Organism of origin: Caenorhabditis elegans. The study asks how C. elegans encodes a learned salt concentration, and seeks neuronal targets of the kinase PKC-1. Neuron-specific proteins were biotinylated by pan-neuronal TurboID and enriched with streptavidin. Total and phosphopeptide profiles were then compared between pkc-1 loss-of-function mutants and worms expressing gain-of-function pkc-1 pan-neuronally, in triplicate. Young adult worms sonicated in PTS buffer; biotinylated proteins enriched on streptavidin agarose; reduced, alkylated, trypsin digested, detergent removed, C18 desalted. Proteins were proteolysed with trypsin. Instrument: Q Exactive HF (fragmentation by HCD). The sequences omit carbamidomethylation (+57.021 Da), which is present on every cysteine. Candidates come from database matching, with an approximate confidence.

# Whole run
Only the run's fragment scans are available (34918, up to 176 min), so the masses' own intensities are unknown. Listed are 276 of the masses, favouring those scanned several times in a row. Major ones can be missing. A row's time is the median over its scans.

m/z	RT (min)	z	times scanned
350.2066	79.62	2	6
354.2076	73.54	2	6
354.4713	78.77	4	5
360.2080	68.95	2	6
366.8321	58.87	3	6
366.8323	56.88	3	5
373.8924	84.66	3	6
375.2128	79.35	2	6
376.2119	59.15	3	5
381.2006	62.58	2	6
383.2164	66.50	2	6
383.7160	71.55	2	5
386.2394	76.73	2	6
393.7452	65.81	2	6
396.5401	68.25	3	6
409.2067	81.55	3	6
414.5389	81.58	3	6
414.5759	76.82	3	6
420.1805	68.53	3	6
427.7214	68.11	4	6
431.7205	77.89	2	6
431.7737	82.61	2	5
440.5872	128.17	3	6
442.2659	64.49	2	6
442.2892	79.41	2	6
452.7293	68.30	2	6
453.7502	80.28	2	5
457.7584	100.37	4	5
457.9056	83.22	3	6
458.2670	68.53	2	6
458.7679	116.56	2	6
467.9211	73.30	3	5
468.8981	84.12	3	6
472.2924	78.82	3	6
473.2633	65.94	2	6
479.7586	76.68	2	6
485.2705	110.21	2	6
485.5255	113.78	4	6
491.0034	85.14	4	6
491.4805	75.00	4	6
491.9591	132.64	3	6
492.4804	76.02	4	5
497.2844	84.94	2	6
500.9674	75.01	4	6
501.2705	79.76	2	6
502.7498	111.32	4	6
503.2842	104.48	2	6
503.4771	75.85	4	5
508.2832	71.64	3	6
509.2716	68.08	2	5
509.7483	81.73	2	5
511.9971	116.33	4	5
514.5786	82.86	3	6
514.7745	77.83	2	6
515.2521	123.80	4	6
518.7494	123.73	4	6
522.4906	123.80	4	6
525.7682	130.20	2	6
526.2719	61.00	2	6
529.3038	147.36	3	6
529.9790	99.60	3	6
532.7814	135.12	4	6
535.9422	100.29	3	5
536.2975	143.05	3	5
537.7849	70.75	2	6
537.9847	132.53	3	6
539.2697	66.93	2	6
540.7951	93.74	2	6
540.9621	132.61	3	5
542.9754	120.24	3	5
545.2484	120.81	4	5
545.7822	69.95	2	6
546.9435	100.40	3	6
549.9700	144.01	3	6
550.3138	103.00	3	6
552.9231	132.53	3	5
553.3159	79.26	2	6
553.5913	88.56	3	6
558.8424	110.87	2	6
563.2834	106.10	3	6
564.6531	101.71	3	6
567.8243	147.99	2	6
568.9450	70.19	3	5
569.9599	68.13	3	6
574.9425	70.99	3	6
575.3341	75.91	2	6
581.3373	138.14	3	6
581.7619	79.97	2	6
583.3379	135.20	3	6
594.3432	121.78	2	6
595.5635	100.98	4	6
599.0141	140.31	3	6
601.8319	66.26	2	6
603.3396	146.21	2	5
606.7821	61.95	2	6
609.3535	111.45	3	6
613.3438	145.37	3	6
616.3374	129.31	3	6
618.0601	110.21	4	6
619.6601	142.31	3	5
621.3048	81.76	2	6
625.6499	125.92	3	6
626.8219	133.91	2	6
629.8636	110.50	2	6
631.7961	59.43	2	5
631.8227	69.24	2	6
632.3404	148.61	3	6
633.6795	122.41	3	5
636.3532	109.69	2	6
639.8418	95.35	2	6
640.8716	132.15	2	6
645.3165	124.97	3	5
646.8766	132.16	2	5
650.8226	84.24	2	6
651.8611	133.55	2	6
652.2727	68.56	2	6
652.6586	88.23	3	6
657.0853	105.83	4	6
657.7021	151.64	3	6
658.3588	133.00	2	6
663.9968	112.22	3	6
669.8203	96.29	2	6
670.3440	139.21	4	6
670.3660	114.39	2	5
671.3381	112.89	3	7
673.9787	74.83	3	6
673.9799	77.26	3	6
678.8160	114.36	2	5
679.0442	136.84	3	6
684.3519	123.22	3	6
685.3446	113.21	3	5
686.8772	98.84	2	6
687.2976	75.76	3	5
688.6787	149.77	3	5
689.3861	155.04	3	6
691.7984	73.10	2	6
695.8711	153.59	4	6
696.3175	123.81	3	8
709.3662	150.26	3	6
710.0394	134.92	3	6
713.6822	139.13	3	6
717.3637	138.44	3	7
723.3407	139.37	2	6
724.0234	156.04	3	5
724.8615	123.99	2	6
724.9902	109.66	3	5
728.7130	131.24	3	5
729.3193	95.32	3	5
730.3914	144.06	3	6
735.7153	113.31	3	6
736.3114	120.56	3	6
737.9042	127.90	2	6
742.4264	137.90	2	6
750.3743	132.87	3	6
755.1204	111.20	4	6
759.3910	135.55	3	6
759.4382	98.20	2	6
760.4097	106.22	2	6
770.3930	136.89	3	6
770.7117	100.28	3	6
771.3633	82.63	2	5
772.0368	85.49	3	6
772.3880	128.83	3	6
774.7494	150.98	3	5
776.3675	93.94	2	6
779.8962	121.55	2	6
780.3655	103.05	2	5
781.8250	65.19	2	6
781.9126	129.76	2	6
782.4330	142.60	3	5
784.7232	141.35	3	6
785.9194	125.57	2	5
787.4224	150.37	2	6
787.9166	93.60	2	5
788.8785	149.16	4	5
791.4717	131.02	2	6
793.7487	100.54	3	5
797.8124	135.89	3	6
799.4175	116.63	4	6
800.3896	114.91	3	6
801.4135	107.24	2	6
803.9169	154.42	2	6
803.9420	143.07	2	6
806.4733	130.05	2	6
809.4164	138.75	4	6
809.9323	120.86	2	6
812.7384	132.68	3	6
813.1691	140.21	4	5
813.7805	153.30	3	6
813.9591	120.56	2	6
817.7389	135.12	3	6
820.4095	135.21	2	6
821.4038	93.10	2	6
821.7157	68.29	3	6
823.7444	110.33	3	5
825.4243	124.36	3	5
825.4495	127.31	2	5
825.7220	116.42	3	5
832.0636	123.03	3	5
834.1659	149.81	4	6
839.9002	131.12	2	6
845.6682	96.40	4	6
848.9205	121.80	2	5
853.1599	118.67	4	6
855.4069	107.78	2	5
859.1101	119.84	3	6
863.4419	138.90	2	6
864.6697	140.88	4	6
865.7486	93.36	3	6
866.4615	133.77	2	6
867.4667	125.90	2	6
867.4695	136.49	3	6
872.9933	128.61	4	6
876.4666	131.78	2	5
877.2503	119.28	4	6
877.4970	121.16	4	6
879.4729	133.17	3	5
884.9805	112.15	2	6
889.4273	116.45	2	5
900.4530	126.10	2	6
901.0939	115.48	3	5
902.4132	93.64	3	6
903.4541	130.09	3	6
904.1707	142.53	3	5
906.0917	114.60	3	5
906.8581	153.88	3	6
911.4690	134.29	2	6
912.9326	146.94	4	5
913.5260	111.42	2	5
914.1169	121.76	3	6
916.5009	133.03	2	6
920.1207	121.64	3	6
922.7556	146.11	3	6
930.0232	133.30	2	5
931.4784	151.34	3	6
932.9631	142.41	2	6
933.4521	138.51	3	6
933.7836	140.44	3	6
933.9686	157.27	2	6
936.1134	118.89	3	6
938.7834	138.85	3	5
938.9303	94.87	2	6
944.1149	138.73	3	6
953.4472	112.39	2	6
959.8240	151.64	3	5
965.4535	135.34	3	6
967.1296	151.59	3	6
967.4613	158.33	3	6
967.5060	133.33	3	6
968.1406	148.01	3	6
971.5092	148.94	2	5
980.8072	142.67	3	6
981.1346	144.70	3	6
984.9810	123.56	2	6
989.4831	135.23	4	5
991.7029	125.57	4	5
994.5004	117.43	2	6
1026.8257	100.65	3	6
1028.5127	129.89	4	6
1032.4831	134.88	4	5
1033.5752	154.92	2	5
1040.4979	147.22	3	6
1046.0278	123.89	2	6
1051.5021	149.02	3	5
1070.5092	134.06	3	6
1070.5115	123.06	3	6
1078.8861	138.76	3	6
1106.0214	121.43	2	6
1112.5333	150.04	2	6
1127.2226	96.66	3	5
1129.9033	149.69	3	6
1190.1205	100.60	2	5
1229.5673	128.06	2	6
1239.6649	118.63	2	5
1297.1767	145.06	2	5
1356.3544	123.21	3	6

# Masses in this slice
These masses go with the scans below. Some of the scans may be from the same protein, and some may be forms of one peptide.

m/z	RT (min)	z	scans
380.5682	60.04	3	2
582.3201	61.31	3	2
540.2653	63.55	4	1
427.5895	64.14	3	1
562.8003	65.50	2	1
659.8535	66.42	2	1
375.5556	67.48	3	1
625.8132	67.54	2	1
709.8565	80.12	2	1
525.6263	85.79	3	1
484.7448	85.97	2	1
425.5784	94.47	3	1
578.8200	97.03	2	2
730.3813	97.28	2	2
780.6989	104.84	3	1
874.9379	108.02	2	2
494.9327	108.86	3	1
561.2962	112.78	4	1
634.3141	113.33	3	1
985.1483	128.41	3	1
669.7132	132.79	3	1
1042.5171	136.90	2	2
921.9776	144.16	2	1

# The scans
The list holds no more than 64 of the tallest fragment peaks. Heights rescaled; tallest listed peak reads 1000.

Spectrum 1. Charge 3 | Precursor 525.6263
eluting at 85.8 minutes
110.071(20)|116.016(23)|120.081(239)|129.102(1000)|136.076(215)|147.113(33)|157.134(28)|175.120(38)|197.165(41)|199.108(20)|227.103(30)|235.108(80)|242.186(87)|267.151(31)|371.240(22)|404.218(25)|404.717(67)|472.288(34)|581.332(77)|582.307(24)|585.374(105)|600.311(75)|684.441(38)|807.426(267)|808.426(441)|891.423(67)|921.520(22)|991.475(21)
ID: RNEVTYQVLTPVR
Confidence: 99%
Protein: Vacuolar protein sorting-associated protein 13 (vps-13a, Q94010)
Peak assignments: 136.076 [Y immonium] | 175.120 [y1] | 371.240 [y3] | 472.288 [y4] | 585.374 [y5] | 600.311 [b5] | 684.441 [y6]

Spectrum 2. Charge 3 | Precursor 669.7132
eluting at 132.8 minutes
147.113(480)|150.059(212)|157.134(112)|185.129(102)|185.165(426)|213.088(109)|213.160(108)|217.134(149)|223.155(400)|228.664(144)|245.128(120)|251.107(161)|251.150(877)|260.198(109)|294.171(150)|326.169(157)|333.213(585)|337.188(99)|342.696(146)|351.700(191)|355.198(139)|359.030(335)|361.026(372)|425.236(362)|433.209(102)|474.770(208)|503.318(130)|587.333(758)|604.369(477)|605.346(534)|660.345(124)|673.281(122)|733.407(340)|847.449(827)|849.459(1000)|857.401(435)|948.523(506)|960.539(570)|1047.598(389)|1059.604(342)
ID: HLPGISPFVVLNETGISVK
Confidence: 99%
Protein: Vacuolar protein sorting-associated protein 13 (vps-13a, Q94010)
Peak assignments: 147.113 [y1] | 185.165 [int VL-CO] | 213.160 [int VL] | 217.134 [int PF-CO] | 223.155 [a2] | 245.128 [int PF] | 251.150 [b2] | 294.171 [b6-H2O 2+] | 333.213 [y3] | 342.696 [b7-H2O 2+] | 351.700 [b7 2+] | 355.198 [int PGIS] | 425.236 [b8 2+] | 474.770 [b9 2+] | 503.318 [y5] | 587.333 [b6-H2O] | 604.369 [y6] | 605.346 [b6] | 733.407 [y7] | 847.449 [y8] | 849.459 [b8] | 948.523 [b9] | 960.539 [y9] | 1047.598 [b10] | 1059.604 [y10]

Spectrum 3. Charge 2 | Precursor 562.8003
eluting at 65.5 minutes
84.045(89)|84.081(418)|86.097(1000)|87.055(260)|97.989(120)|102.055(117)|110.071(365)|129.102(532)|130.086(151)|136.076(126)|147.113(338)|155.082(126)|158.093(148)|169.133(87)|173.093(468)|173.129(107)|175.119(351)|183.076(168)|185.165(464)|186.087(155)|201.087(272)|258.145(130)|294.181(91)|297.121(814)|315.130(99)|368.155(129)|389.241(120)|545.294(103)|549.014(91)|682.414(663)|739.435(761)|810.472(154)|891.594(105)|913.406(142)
ID: EANAGPPVIEK
Confidence: 99%
Protein: Vacuolar protein sorting-associated protein 13 (vps-13a, Q94010)
Peak assignments: 84.045 [E-H2O immonium] | 84.081 [K-NH3 immonium] | 86.097 [L/I immonium] | 87.055 [N immonium] | 102.055 [a1] | 129.102 [y1-H2O] | 130.086 [y1-NH3] | 147.113 [y1] | 155.082 [int GP] | 158.093 [int AN-CO] | 173.093 [a2] | 183.076 [b2-H2O] | 186.087 [int AN] | 201.087 [b2] | 258.145 [y2-H2O] | 294.181 [int PPV] | 297.121 [b3-H2O] | 315.130 [b3] | 368.155 [b4-H2O] | 389.241 [y3] | 682.414 [y6] | 739.435 [y7] | 810.472 [y8]

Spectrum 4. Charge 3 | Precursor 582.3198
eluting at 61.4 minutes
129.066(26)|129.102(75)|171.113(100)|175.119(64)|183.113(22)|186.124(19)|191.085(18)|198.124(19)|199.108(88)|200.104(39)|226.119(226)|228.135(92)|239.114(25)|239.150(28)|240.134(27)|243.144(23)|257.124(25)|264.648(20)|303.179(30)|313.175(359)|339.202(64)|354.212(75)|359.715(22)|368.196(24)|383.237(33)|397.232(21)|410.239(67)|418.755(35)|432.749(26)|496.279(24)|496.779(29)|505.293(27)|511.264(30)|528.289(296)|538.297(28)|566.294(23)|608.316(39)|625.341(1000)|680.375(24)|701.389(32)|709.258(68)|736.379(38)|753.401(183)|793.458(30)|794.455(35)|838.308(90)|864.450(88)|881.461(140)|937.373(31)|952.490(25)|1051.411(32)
ID: TPQKPQLAQQPPQQR
Confidence: 99%
Protein: Ras GTPase-activating protein-binding protein gtbp-1 (gtbp-1, Q21351)
Peak assignments: 171.113 [a2] | 175.119 [y1] | 198.124 [int PQ-CO] | 199.108 [b2] | 200.104 [int AQ] | 226.119 [int PQ] | 228.135 [b4 2+] | 257.124 [int QQ] | 264.648 [y4 2+] | 303.179 [y2] | 313.175 [y5 2+] | 339.202 [int PQL] | 354.212 [int PQK] | 397.232 [b7 2+] | 410.239 [int PQLA] | 432.749 [b8 2+] | 496.779 [b9 2+] | 511.264 [y4-NH3] | 528.289 [y4] | 538.297 [int PQLAQ] | 608.316 [y5-NH3] | 625.341 [y5] | 680.375 [b6] | 701.389 [y12-NH3 2+] | 736.379 [y6-NH3] | 753.401 [y6] | 793.458 [b7] | 881.461 [y7] | 952.490 [y8]

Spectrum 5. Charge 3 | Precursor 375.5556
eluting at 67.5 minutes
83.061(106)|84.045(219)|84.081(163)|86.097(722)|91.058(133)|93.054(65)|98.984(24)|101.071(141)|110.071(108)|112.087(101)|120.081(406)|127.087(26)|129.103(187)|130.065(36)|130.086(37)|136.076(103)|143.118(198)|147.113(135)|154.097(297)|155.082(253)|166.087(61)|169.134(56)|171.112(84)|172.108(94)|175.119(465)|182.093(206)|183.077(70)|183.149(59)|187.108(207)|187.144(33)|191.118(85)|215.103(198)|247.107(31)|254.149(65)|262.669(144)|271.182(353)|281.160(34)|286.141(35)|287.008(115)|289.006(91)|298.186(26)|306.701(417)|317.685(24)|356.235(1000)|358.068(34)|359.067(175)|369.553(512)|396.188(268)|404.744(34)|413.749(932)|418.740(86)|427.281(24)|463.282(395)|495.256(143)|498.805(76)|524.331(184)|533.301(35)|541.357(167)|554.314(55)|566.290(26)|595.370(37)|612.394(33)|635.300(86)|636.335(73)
ID: QAVDVAPLRR
Confidence: 99%
Protein: Small ribosomal subunit protein uS7 (rps-5, P49041)
Peak assignments: 84.045 [Q-NH3 immonium] | 86.097 [L/I immonium] | 101.071 [a1] | 112.087 [R-NH3 immonium] | 143.118 [int AV-CO] | 171.112 [int AV] | 172.108 [a2] | 175.119 [y1] | 182.093 [b2-H2O] | 183.077 [b2-NH3] | 187.108 [int VD-CO] | 215.103 [int VD] | 262.669 [y4-NH3 2+] | 271.182 [y4 2+] | 281.160 [b3-H2O] | 286.141 [int AVD] | 298.186 [y5-NH3 2+] | 306.701 [y5 2+] | 356.235 [y6 2+] | 369.553 [p-H2O 3+] | 396.188 [b4-H2O] | 404.744 [y7-H2O 2+] | 413.749 [y7 2+] | 427.281 [y3-NH3] | 463.282 [y8 2+] | 495.256 [b5-H2O] | 498.805 [y9 2+] | 524.331 [y4-NH3] | 541.357 [y4] | 566.290 [b6-H2O] | 595.370 [y5-NH3] | 612.394 [y5]

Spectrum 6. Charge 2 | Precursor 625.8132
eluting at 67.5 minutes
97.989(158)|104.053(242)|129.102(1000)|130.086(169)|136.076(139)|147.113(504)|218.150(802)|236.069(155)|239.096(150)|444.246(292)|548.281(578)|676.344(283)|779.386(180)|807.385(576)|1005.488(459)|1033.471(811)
ID: RIYDQMPEAK
Confidence: 99%
Protein: Probable NADH dehydrogenase [ubiquinone] iron-sulfur protein 7, mitochondrial (nduf-7, Q94360)
Peak assignments: 104.053 [M immonium] | 129.102 [y1-H2O] | 130.086 [y1-NH3] | 136.076 [Y immonium] | 147.113 [y1] | 218.150 [y2] | 444.246 [y4] | 548.281 [b4] | 676.344 [b5] | 779.386 [a6] | 807.385 [b6] | 1005.488 [a8] | 1033.471 [b8]

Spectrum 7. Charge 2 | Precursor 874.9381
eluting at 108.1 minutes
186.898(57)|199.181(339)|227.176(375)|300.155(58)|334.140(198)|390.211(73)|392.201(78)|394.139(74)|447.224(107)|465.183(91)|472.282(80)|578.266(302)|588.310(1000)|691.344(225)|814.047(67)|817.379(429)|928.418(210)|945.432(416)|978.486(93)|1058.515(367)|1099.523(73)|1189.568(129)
ID: IIADFMIQGGDPTGTGR
Confidence: 90%
Protein: Peptidyl-prolyl cis-trans isomerase (cyn-12, Q18445)
Peak assignments: 199.181 [a2] | 227.176 [b2] | 300.155 [int IAD] | 334.140 [int ADF] | 390.211 [y4] | 392.201 [int FMI] | 447.224 [int IADF] | 465.183 [int ADFM] | 588.310 [y6] | 691.344 [b6] | 817.379 [y9] | 928.418 [y10-NH3] | 945.432 [y10] | 1058.515 [y11] | 1189.568 [y12]

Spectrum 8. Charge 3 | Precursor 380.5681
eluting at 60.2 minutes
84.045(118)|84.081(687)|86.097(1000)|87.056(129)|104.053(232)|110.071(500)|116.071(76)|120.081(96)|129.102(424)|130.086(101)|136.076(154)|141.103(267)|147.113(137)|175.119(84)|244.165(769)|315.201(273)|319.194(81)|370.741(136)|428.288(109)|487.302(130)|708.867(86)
ID: KRLTPDGKPK
Confidence: 60%
Protein: RRM domain-containing protein (rbm-28, O62325), if the peptide is right
Peak assignments: 84.081 [K-NH3 immonium] | 86.097 [L/I immonium] | 129.102 [y1-H2O] | 130.086 [y1-NH3] | 147.113 [y1] | 244.165 [y2]

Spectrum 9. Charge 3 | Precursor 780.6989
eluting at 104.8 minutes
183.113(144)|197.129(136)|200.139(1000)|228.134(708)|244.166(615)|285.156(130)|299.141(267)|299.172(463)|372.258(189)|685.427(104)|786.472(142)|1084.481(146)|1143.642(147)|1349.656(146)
ID: NLAMEETTTGEDDFTEAIKPK
Confidence: 90%
Protein: BSD domain-containing protein (CELE_Y97E10AR.6, Q965R9)
Peak assignments: 200.139 [a2] | 228.134 [b2] | 244.166 [y2] | 299.172 [b3] | 372.258 [y3] | 685.427 [y6] | 786.472 [y7] | 1349.656 [y12]

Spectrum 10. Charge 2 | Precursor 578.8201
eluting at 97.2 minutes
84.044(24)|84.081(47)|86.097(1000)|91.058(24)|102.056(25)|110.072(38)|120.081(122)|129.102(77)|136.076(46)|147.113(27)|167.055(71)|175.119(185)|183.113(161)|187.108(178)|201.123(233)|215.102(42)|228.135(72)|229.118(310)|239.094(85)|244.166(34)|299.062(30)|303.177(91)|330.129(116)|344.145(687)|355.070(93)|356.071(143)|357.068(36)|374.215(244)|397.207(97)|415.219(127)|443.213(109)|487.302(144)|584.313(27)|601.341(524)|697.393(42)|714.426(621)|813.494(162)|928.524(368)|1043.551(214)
ID: LDDVLNLAQR
Confidence: 99%
Protein: Probable NADH dehydrogenase [ubiquinone] iron-sulfur protein 7, mitochondrial (nduf-7, Q94360)
Peak assignments: 84.044 [Q-NH3 immonium] | 86.097 [L/I immonium] | 175.119 [y1] | 187.108 [int DV-CO] | 201.123 [a2] | 215.102 [int DV] | 228.135 [int LN] | 229.118 [b2] | 303.177 [y2] | 330.129 [int DDV] | 344.145 [b3] | 374.215 [y3] | 415.219 [a4] | 443.213 [b4] | 487.302 [y4] | 584.313 [y5-NH3] | 601.341 [y5] | 697.393 [y6-NH3] | 714.426 [y6] | 813.494 [y7] | 928.524 [y8] | 1043.551 [y9]

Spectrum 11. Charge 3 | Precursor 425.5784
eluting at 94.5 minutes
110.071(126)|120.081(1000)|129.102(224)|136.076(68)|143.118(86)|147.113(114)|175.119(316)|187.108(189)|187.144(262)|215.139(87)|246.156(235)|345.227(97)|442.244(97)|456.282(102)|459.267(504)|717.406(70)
ID: KLDVFNVNVAR
Confidence: 99%
Protein: Vacuolar protein sorting-associated protein 13 (vps-13a, Q94010)
Peak assignments: 120.081 [F immonium] | 175.119 [y1] | 246.156 [y2] | 345.227 [y3] | 442.244 [y4-NH3] | 456.282 [b4] | 459.267 [y4]

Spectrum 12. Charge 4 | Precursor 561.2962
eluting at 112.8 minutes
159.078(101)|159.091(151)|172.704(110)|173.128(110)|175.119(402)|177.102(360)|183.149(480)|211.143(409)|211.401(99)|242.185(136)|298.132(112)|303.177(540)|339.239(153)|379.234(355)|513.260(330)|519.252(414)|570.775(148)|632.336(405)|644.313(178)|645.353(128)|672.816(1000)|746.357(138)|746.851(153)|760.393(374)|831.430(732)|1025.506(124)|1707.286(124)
ID: LPLKLDAFGFDGHAQISEQR
Confidence: 99%
Protein: Ras GTPase-activating protein-binding protein gtbp-1 (gtbp-1, Q21351)
Peak assignments: 175.119 [y1] | 183.149 [a2] | 211.143 [b2] | 242.185 [int LK] | 303.177 [y2] | 339.239 [int PLK] | 513.260 [y9 2+] | 519.252 [y4] | 570.775 [y10 2+] | 632.336 [y5] | 644.313 [y11 2+] | 672.816 [y12 2+] | 746.357 [y13 2+] | 760.393 [y6] | 831.430 [y7] | 1025.506 [y9]

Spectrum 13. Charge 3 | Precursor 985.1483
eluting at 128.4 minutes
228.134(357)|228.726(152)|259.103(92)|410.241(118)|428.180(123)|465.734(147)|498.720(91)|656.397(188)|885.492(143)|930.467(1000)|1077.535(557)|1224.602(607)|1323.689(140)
ID: LNSVAGWSLACGQSQAVFFPTNEQSVR
Confidence: 60%
Protein: V-type proton ATPase subunit S1 (vha-19, Q9TYW1), if the peptide is right
Peak assignments: 228.134 [b2] | 465.734 [y8 2+] | 930.467 [y8] | 1077.535 [y9] | 1224.602 [y10] | 1323.689 [y11]

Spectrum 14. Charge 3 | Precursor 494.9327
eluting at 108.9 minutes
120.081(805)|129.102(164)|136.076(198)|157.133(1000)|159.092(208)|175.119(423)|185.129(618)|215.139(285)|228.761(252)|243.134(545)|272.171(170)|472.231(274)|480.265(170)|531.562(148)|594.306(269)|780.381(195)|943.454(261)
ID: IALELYWNHAPR
Confidence: 99%
Protein: Peptidyl-prolyl cis-trans isomerase (cyn-12, Q18445)
Peak assignments: 136.076 [Y immonium] | 157.133 [a2] | 159.092 [W immonium] | 175.119 [y1] | 185.129 [b2] | 215.139 [int LE-CO] | 243.134 [int LE] | 272.171 [y2] | 472.231 [y7 2+] | 480.265 [y4] | 594.306 [y5] | 780.381 [y6] | 943.454 [y7]

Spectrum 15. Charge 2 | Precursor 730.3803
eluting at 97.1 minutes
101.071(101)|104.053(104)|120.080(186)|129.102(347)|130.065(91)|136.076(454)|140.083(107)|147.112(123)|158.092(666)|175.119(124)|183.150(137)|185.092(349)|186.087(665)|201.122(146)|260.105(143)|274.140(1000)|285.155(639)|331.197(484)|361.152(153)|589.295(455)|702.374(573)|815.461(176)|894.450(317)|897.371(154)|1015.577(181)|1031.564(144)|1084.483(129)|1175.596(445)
ID: NAVCSLILGSNPSK
Confidence: 99%
Protein: RNA-binding protein pno-1 (pno-1, O18216)
Peak assignments: 129.102 [y1-H2O] | 147.112 [y1] | 158.092 [a2] | 185.092 [int PS] | 186.087 [b2] | 201.122 [int SL] | 260.105 [int VC] | 285.155 [b3] | 331.197 [y3] | 361.152 [int CSL] | 589.295 [y6] | 702.374 [y7] | 815.461 [y8] | 1015.577 [y10] | 1175.596 [y11]

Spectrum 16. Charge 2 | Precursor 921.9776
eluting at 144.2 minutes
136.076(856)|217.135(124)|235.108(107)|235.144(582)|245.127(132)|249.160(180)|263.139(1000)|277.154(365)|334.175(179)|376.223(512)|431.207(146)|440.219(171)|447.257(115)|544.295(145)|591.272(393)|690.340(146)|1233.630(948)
ID: VYLYAPFWLVNNTDK
Confidence: 90%
Protein: Vacuolar protein sorting-associated protein 13 (vps-13a, Q94010)
Peak assignments: 136.076 [Y immonium] | 235.108 [int YA] | 235.144 [a2] | 245.127 [b2-H2O] | 249.160 [int YL-CO] | 263.139 [b2] | 277.154 [int YL] | 376.223 [b3] | 431.207 [int PFW] | 440.219 [int YLY] | 544.295 [int PFWL] | 591.272 [y5] | 690.340 [y6] | 1233.630 [y10]

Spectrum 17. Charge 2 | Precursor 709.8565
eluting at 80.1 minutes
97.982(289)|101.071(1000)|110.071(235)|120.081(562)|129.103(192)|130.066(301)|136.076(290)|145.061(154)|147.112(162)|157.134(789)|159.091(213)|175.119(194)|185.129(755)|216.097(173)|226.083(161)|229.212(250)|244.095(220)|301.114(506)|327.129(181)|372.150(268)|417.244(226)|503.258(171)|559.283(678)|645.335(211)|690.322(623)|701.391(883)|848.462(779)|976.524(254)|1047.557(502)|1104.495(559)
ID: GDQAAQFGNLAQAK
Confidence: 99%
Protein: Troponin T (mup-2, Q27371)
Peak assignments: 101.071 [Q immonium] | 120.081 [F immonium] | 129.103 [y1-H2O] | 145.061 [a2] | 147.112 [y1] | 301.114 [b3] | 372.150 [b4] | 417.244 [y4] | 701.391 [y7] | 848.462 [y8] | 976.524 [y9] | 1047.557 [y10]

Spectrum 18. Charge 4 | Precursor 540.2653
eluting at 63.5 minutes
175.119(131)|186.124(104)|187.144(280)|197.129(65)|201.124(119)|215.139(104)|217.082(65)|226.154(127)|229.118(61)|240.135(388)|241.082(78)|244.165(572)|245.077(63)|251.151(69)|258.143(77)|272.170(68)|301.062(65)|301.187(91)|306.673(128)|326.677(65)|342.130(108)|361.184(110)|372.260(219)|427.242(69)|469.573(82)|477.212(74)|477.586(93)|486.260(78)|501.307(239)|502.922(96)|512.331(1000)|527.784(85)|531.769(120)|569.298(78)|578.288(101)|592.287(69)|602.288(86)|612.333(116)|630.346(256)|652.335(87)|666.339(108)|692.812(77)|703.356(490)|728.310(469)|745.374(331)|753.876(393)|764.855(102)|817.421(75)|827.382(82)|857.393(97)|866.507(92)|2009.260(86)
ID: [Acetyl]-SEKPEDVKVEETDEEKPK
Confidence: 99%
Protein: BSD domain-containing protein (CELE_Y97E10AR.6, Q965R9)
Peak assignments: 226.154 [y2-H2O] | 241.082 [b2-H2O] | 244.165 [y2] | 251.151 [y4 2+] | 306.673 [y5-H2O 2+] | 342.130 [int PED] | 372.260 [y3] | 477.586 [y12 3+] | 486.260 [int KVEE] | 501.307 [y4] | 527.784 [b9 2+] | 592.287 [b10 2+] | 602.288 [y10 2+] | 612.333 [y5-H2O] | 630.346 [y5] | 666.339 [y11 2+] | 728.310 [b6] | 745.374 [y6] | 764.855 [b13 2+] | 827.382 [b7]

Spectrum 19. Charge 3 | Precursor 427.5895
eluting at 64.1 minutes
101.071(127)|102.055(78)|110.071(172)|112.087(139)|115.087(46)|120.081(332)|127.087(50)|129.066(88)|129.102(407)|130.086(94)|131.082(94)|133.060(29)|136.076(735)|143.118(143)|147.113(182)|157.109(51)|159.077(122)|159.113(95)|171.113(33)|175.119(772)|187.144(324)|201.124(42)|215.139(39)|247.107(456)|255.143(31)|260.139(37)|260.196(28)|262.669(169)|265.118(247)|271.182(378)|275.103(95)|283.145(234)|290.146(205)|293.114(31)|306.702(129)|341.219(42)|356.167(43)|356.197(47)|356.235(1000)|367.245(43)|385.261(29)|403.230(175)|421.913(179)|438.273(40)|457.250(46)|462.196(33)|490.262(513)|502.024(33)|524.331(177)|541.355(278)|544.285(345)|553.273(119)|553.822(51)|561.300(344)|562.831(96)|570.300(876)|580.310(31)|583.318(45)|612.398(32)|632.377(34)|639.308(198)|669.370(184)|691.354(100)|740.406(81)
Against scan 5, the neutral mass is about 156.10 Da heavier. Shared peaks include scan 5's y1, y4, y4 2+, y5, y5 2+ and y6 2+.
ID: RQAVDVAPLRR
Confidence: 99%
Protein: Small ribosomal subunit protein uS7 (rps-5, P49041)
Peak assignments: 101.071 [Q immonium] | 112.087 [R-NH3 immonium] | 157.109 [y1-H2O] | 175.119 [y1] | 262.669 [y4-NH3 2+] | 271.182 [y4 2+] | 306.702 [y5 2+] | 356.235 [y6 2+] | 367.245 [int PLR] | 421.913 [p-NH3 3+] | 524.331 [y4-NH3] | 541.355 [y4] | 553.273 [b5-NH3] | 553.822 [b10 2+] | 562.831 [y10 2+] | 570.300 [b5] | 612.398 [y5] | 669.370 [b6] | 740.406 [b7]

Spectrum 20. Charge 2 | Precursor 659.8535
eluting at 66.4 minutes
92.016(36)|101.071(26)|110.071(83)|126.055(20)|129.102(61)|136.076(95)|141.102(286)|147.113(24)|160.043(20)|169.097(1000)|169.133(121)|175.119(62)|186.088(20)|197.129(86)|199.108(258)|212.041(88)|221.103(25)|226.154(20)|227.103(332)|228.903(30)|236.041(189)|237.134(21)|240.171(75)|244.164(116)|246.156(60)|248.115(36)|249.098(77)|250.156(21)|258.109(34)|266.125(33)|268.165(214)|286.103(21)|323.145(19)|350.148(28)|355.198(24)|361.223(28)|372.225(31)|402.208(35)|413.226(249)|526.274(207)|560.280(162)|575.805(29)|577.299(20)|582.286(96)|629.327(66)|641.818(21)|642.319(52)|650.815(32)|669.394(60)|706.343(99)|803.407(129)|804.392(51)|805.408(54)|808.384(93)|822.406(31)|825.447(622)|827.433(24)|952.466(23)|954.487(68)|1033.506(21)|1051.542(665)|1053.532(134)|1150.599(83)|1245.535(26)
ID: APVPEPVQEQPK
Confidence: 99%
Protein: Ras GTPase-activating protein-binding protein gtbp-1 (gtbp-1, Q21351)
Peak assignments: 101.071 [Q immonium] | 129.102 [y1-H2O] | 141.102 [a2] | 147.113 [y1] | 169.097 [b2] | 169.133 [int PV-CO] | 197.129 [int PV] | 199.108 [int PE-CO] | 226.154 [y2-H2O] | 227.103 [int PE] | 240.171 [a3] | 244.164 [y2] | 250.156 [b3-H2O] | 258.109 [int QE] | 268.165 [b3] | 355.198 [y3-NH3] | 372.225 [y3] | 413.226 [y7 2+] | 526.274 [y9 2+] | 575.805 [y10 2+] | 582.286 [int PVQEQ] | 629.327 [y5] | 825.447 [y7] | 954.487 [y8] | 1051.542 [y9] | 1150.599 [y10]

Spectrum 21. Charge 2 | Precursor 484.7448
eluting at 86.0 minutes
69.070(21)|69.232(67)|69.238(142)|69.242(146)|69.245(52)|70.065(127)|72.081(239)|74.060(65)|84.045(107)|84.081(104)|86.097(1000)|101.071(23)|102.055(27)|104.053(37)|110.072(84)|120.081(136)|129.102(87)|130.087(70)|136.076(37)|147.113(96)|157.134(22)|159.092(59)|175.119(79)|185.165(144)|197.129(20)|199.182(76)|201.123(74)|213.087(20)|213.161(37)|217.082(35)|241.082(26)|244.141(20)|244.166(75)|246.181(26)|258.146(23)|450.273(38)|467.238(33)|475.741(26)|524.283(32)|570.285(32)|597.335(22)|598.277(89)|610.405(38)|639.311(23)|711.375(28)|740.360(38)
ID: QEGGFGFVK
Confidence: 99%
Protein: Vacuolar protein sorting-associated protein 13 (vps-13a, Q94010)
Peak assignments: 72.081 [V immonium] | 84.045 [E-H2O immonium] | 84.081 [K-NH3 immonium] | 101.071 [a1] | 102.055 [E immonium] | 120.081 [F immonium] | 129.102 [y1-H2O] | 130.087 [y1-NH3] | 147.113 [y1] | 241.082 [b2-NH3] | 246.181 [y2] | 450.273 [y4] | 475.741 [p-H2O 2+] | 597.335 [y5] | 711.375 [y7]

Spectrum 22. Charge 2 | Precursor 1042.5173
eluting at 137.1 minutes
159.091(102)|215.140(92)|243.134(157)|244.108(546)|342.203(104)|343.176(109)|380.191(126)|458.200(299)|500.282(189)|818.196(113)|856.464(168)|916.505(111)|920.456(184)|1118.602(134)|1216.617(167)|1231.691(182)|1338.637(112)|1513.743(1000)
ID: GWVDIPAETCVGIWPVER
Confidence: 90%
Protein: Vacuolar protein sorting-associated protein 13 (vps-13a, Q94010)
Peak assignments: 159.091 [W immonium] | 244.108 [b2] | 343.176 [b3] | 458.200 [b4] | 500.282 [y4] | 856.464 [y7] | 1216.617 [y10] | 1513.743 [y13]

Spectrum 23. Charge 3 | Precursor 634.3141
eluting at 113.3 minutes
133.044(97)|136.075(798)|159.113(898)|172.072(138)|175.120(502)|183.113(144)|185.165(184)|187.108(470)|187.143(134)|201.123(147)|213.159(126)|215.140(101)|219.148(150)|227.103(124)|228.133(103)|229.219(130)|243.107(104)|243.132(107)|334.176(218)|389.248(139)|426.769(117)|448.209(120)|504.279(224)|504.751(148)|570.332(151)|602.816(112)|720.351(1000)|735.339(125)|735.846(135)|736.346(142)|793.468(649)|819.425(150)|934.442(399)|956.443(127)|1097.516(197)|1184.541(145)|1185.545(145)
ID: SVFVGNISYDVSEDTIR
Confidence: 99%
Protein: RRM domain-containing protein (cpf-2, O45577)
Peak assignments: 136.075 [Y immonium] | 159.113 [a2] | 172.072 [int GN] | 175.120 [y1] | 183.113 [int IS-H2O] | 187.108 [b2] | 187.143 [int TI-CO] | 201.123 [int IS] | 215.140 [int TI] | 228.133 [int NI] | 334.176 [b3] | 389.248 [y3] | 504.279 [y4] | 720.351 [y6] | 819.425 [y7] | 934.442 [y8] | 1097.516 [y9] | 1184.541 [y10] | 1185.545 [y10 iso1]

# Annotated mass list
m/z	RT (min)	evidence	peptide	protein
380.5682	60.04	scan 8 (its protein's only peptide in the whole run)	KRLTPDGKPK (uncertain)	rbm-28, if the peptide is right (rests on one peptide)
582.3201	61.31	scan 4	TPQKPQLAQQPPQQR	gtbp-1
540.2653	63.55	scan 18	[Acetyl]-SEKPEDVKVEETDEEKPK	BSD domain-containing protein (Q965R9)
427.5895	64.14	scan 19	RQAVDVAPLRR	rps-5
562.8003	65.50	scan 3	EANAGPPVIEK	vps-13a
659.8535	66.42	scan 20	APVPEPVQEQPK	gtbp-1
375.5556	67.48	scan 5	QAVDVAPLRR	rps-5
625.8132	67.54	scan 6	RIYDQMPEAK	nduf-7
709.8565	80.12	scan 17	GDQAAQFGNLAQAK	mup-2
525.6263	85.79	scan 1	RNEVTYQVLTPVR	vps-13a
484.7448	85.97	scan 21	QEGGFGFVK	vps-13a
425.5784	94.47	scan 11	KLDVFNVNVAR	vps-13a
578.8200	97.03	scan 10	LDDVLNLAQR	nduf-7
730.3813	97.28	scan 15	NAVCSLILGSNPSK	pno-1
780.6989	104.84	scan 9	NLAMEETTTGEDDFTEAIKPK	BSD domain-containing protein (Q965R9)
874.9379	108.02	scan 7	IIADFMIQGGDPTGTGR	cyn-12
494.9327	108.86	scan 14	IALELYWNHAPR	cyn-12
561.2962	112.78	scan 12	LPLKLDAFGFDGHAQISEQR	gtbp-1
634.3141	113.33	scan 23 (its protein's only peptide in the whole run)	SVFVGNISYDVSEDTIR	cpf-2 (rests on one peptide)
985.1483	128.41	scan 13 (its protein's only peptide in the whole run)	LNSVAGWSLACGQSQAVFFPTNEQSVR (uncertain)	vha-19, if the peptide is right (rests on one peptide)
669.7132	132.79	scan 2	HLPGISPFVVLNETGISVK	vps-13a
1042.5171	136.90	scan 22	GWVDIPAETCVGIWPVER	vps-13a
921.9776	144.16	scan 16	VYLYAPFWLVNNTDK	vps-13a

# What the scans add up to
- Scans 1, 2, 3, 11, 16, 21 and 22: 7 peptides of Vacuolar protein sorting-associated protein 13 (vps-13a, Q94010). These scans cover residues 394-404, 1374-1384, 1627-1639, 1893-1911, 2225-2239, 2376-2393 and 3027-3035 of its 3212 residues.
- Scans 4, 12 and 20: 3 peptides of Ras GTPase-activating protein-binding protein gtbp-1 (gtbp-1, Q21351). These scans cover residues 220-246 and 408-427 of its 473 residues.
- Scans 5 and 19: 2 peptides of Small ribosomal subunit protein uS7 (rps-5, P49041). These scans cover residues 142-152 of its 210 residues.
- Scans 6 and 10: 2 peptides of Probable NADH dehydrogenase [ubiquinone] iron-sulfur protein 7, mitochondrial (nduf-7, Q94360). These scans cover residues 53-62 and 122-131 of its 199 residues.
- Scans 7 and 14: 2 peptides of Peptidyl-prolyl cis-trans isomerase (cyn-12, Q18445). These scans cover residues 21-32 and 54-70 of its 169 residues.
- Scans 9 and 18: 2 peptides of BSD domain-containing protein (CELE_Y97E10AR.6, Q965R9). These scans cover residues 2-19 and 161-181 of its 368 residues.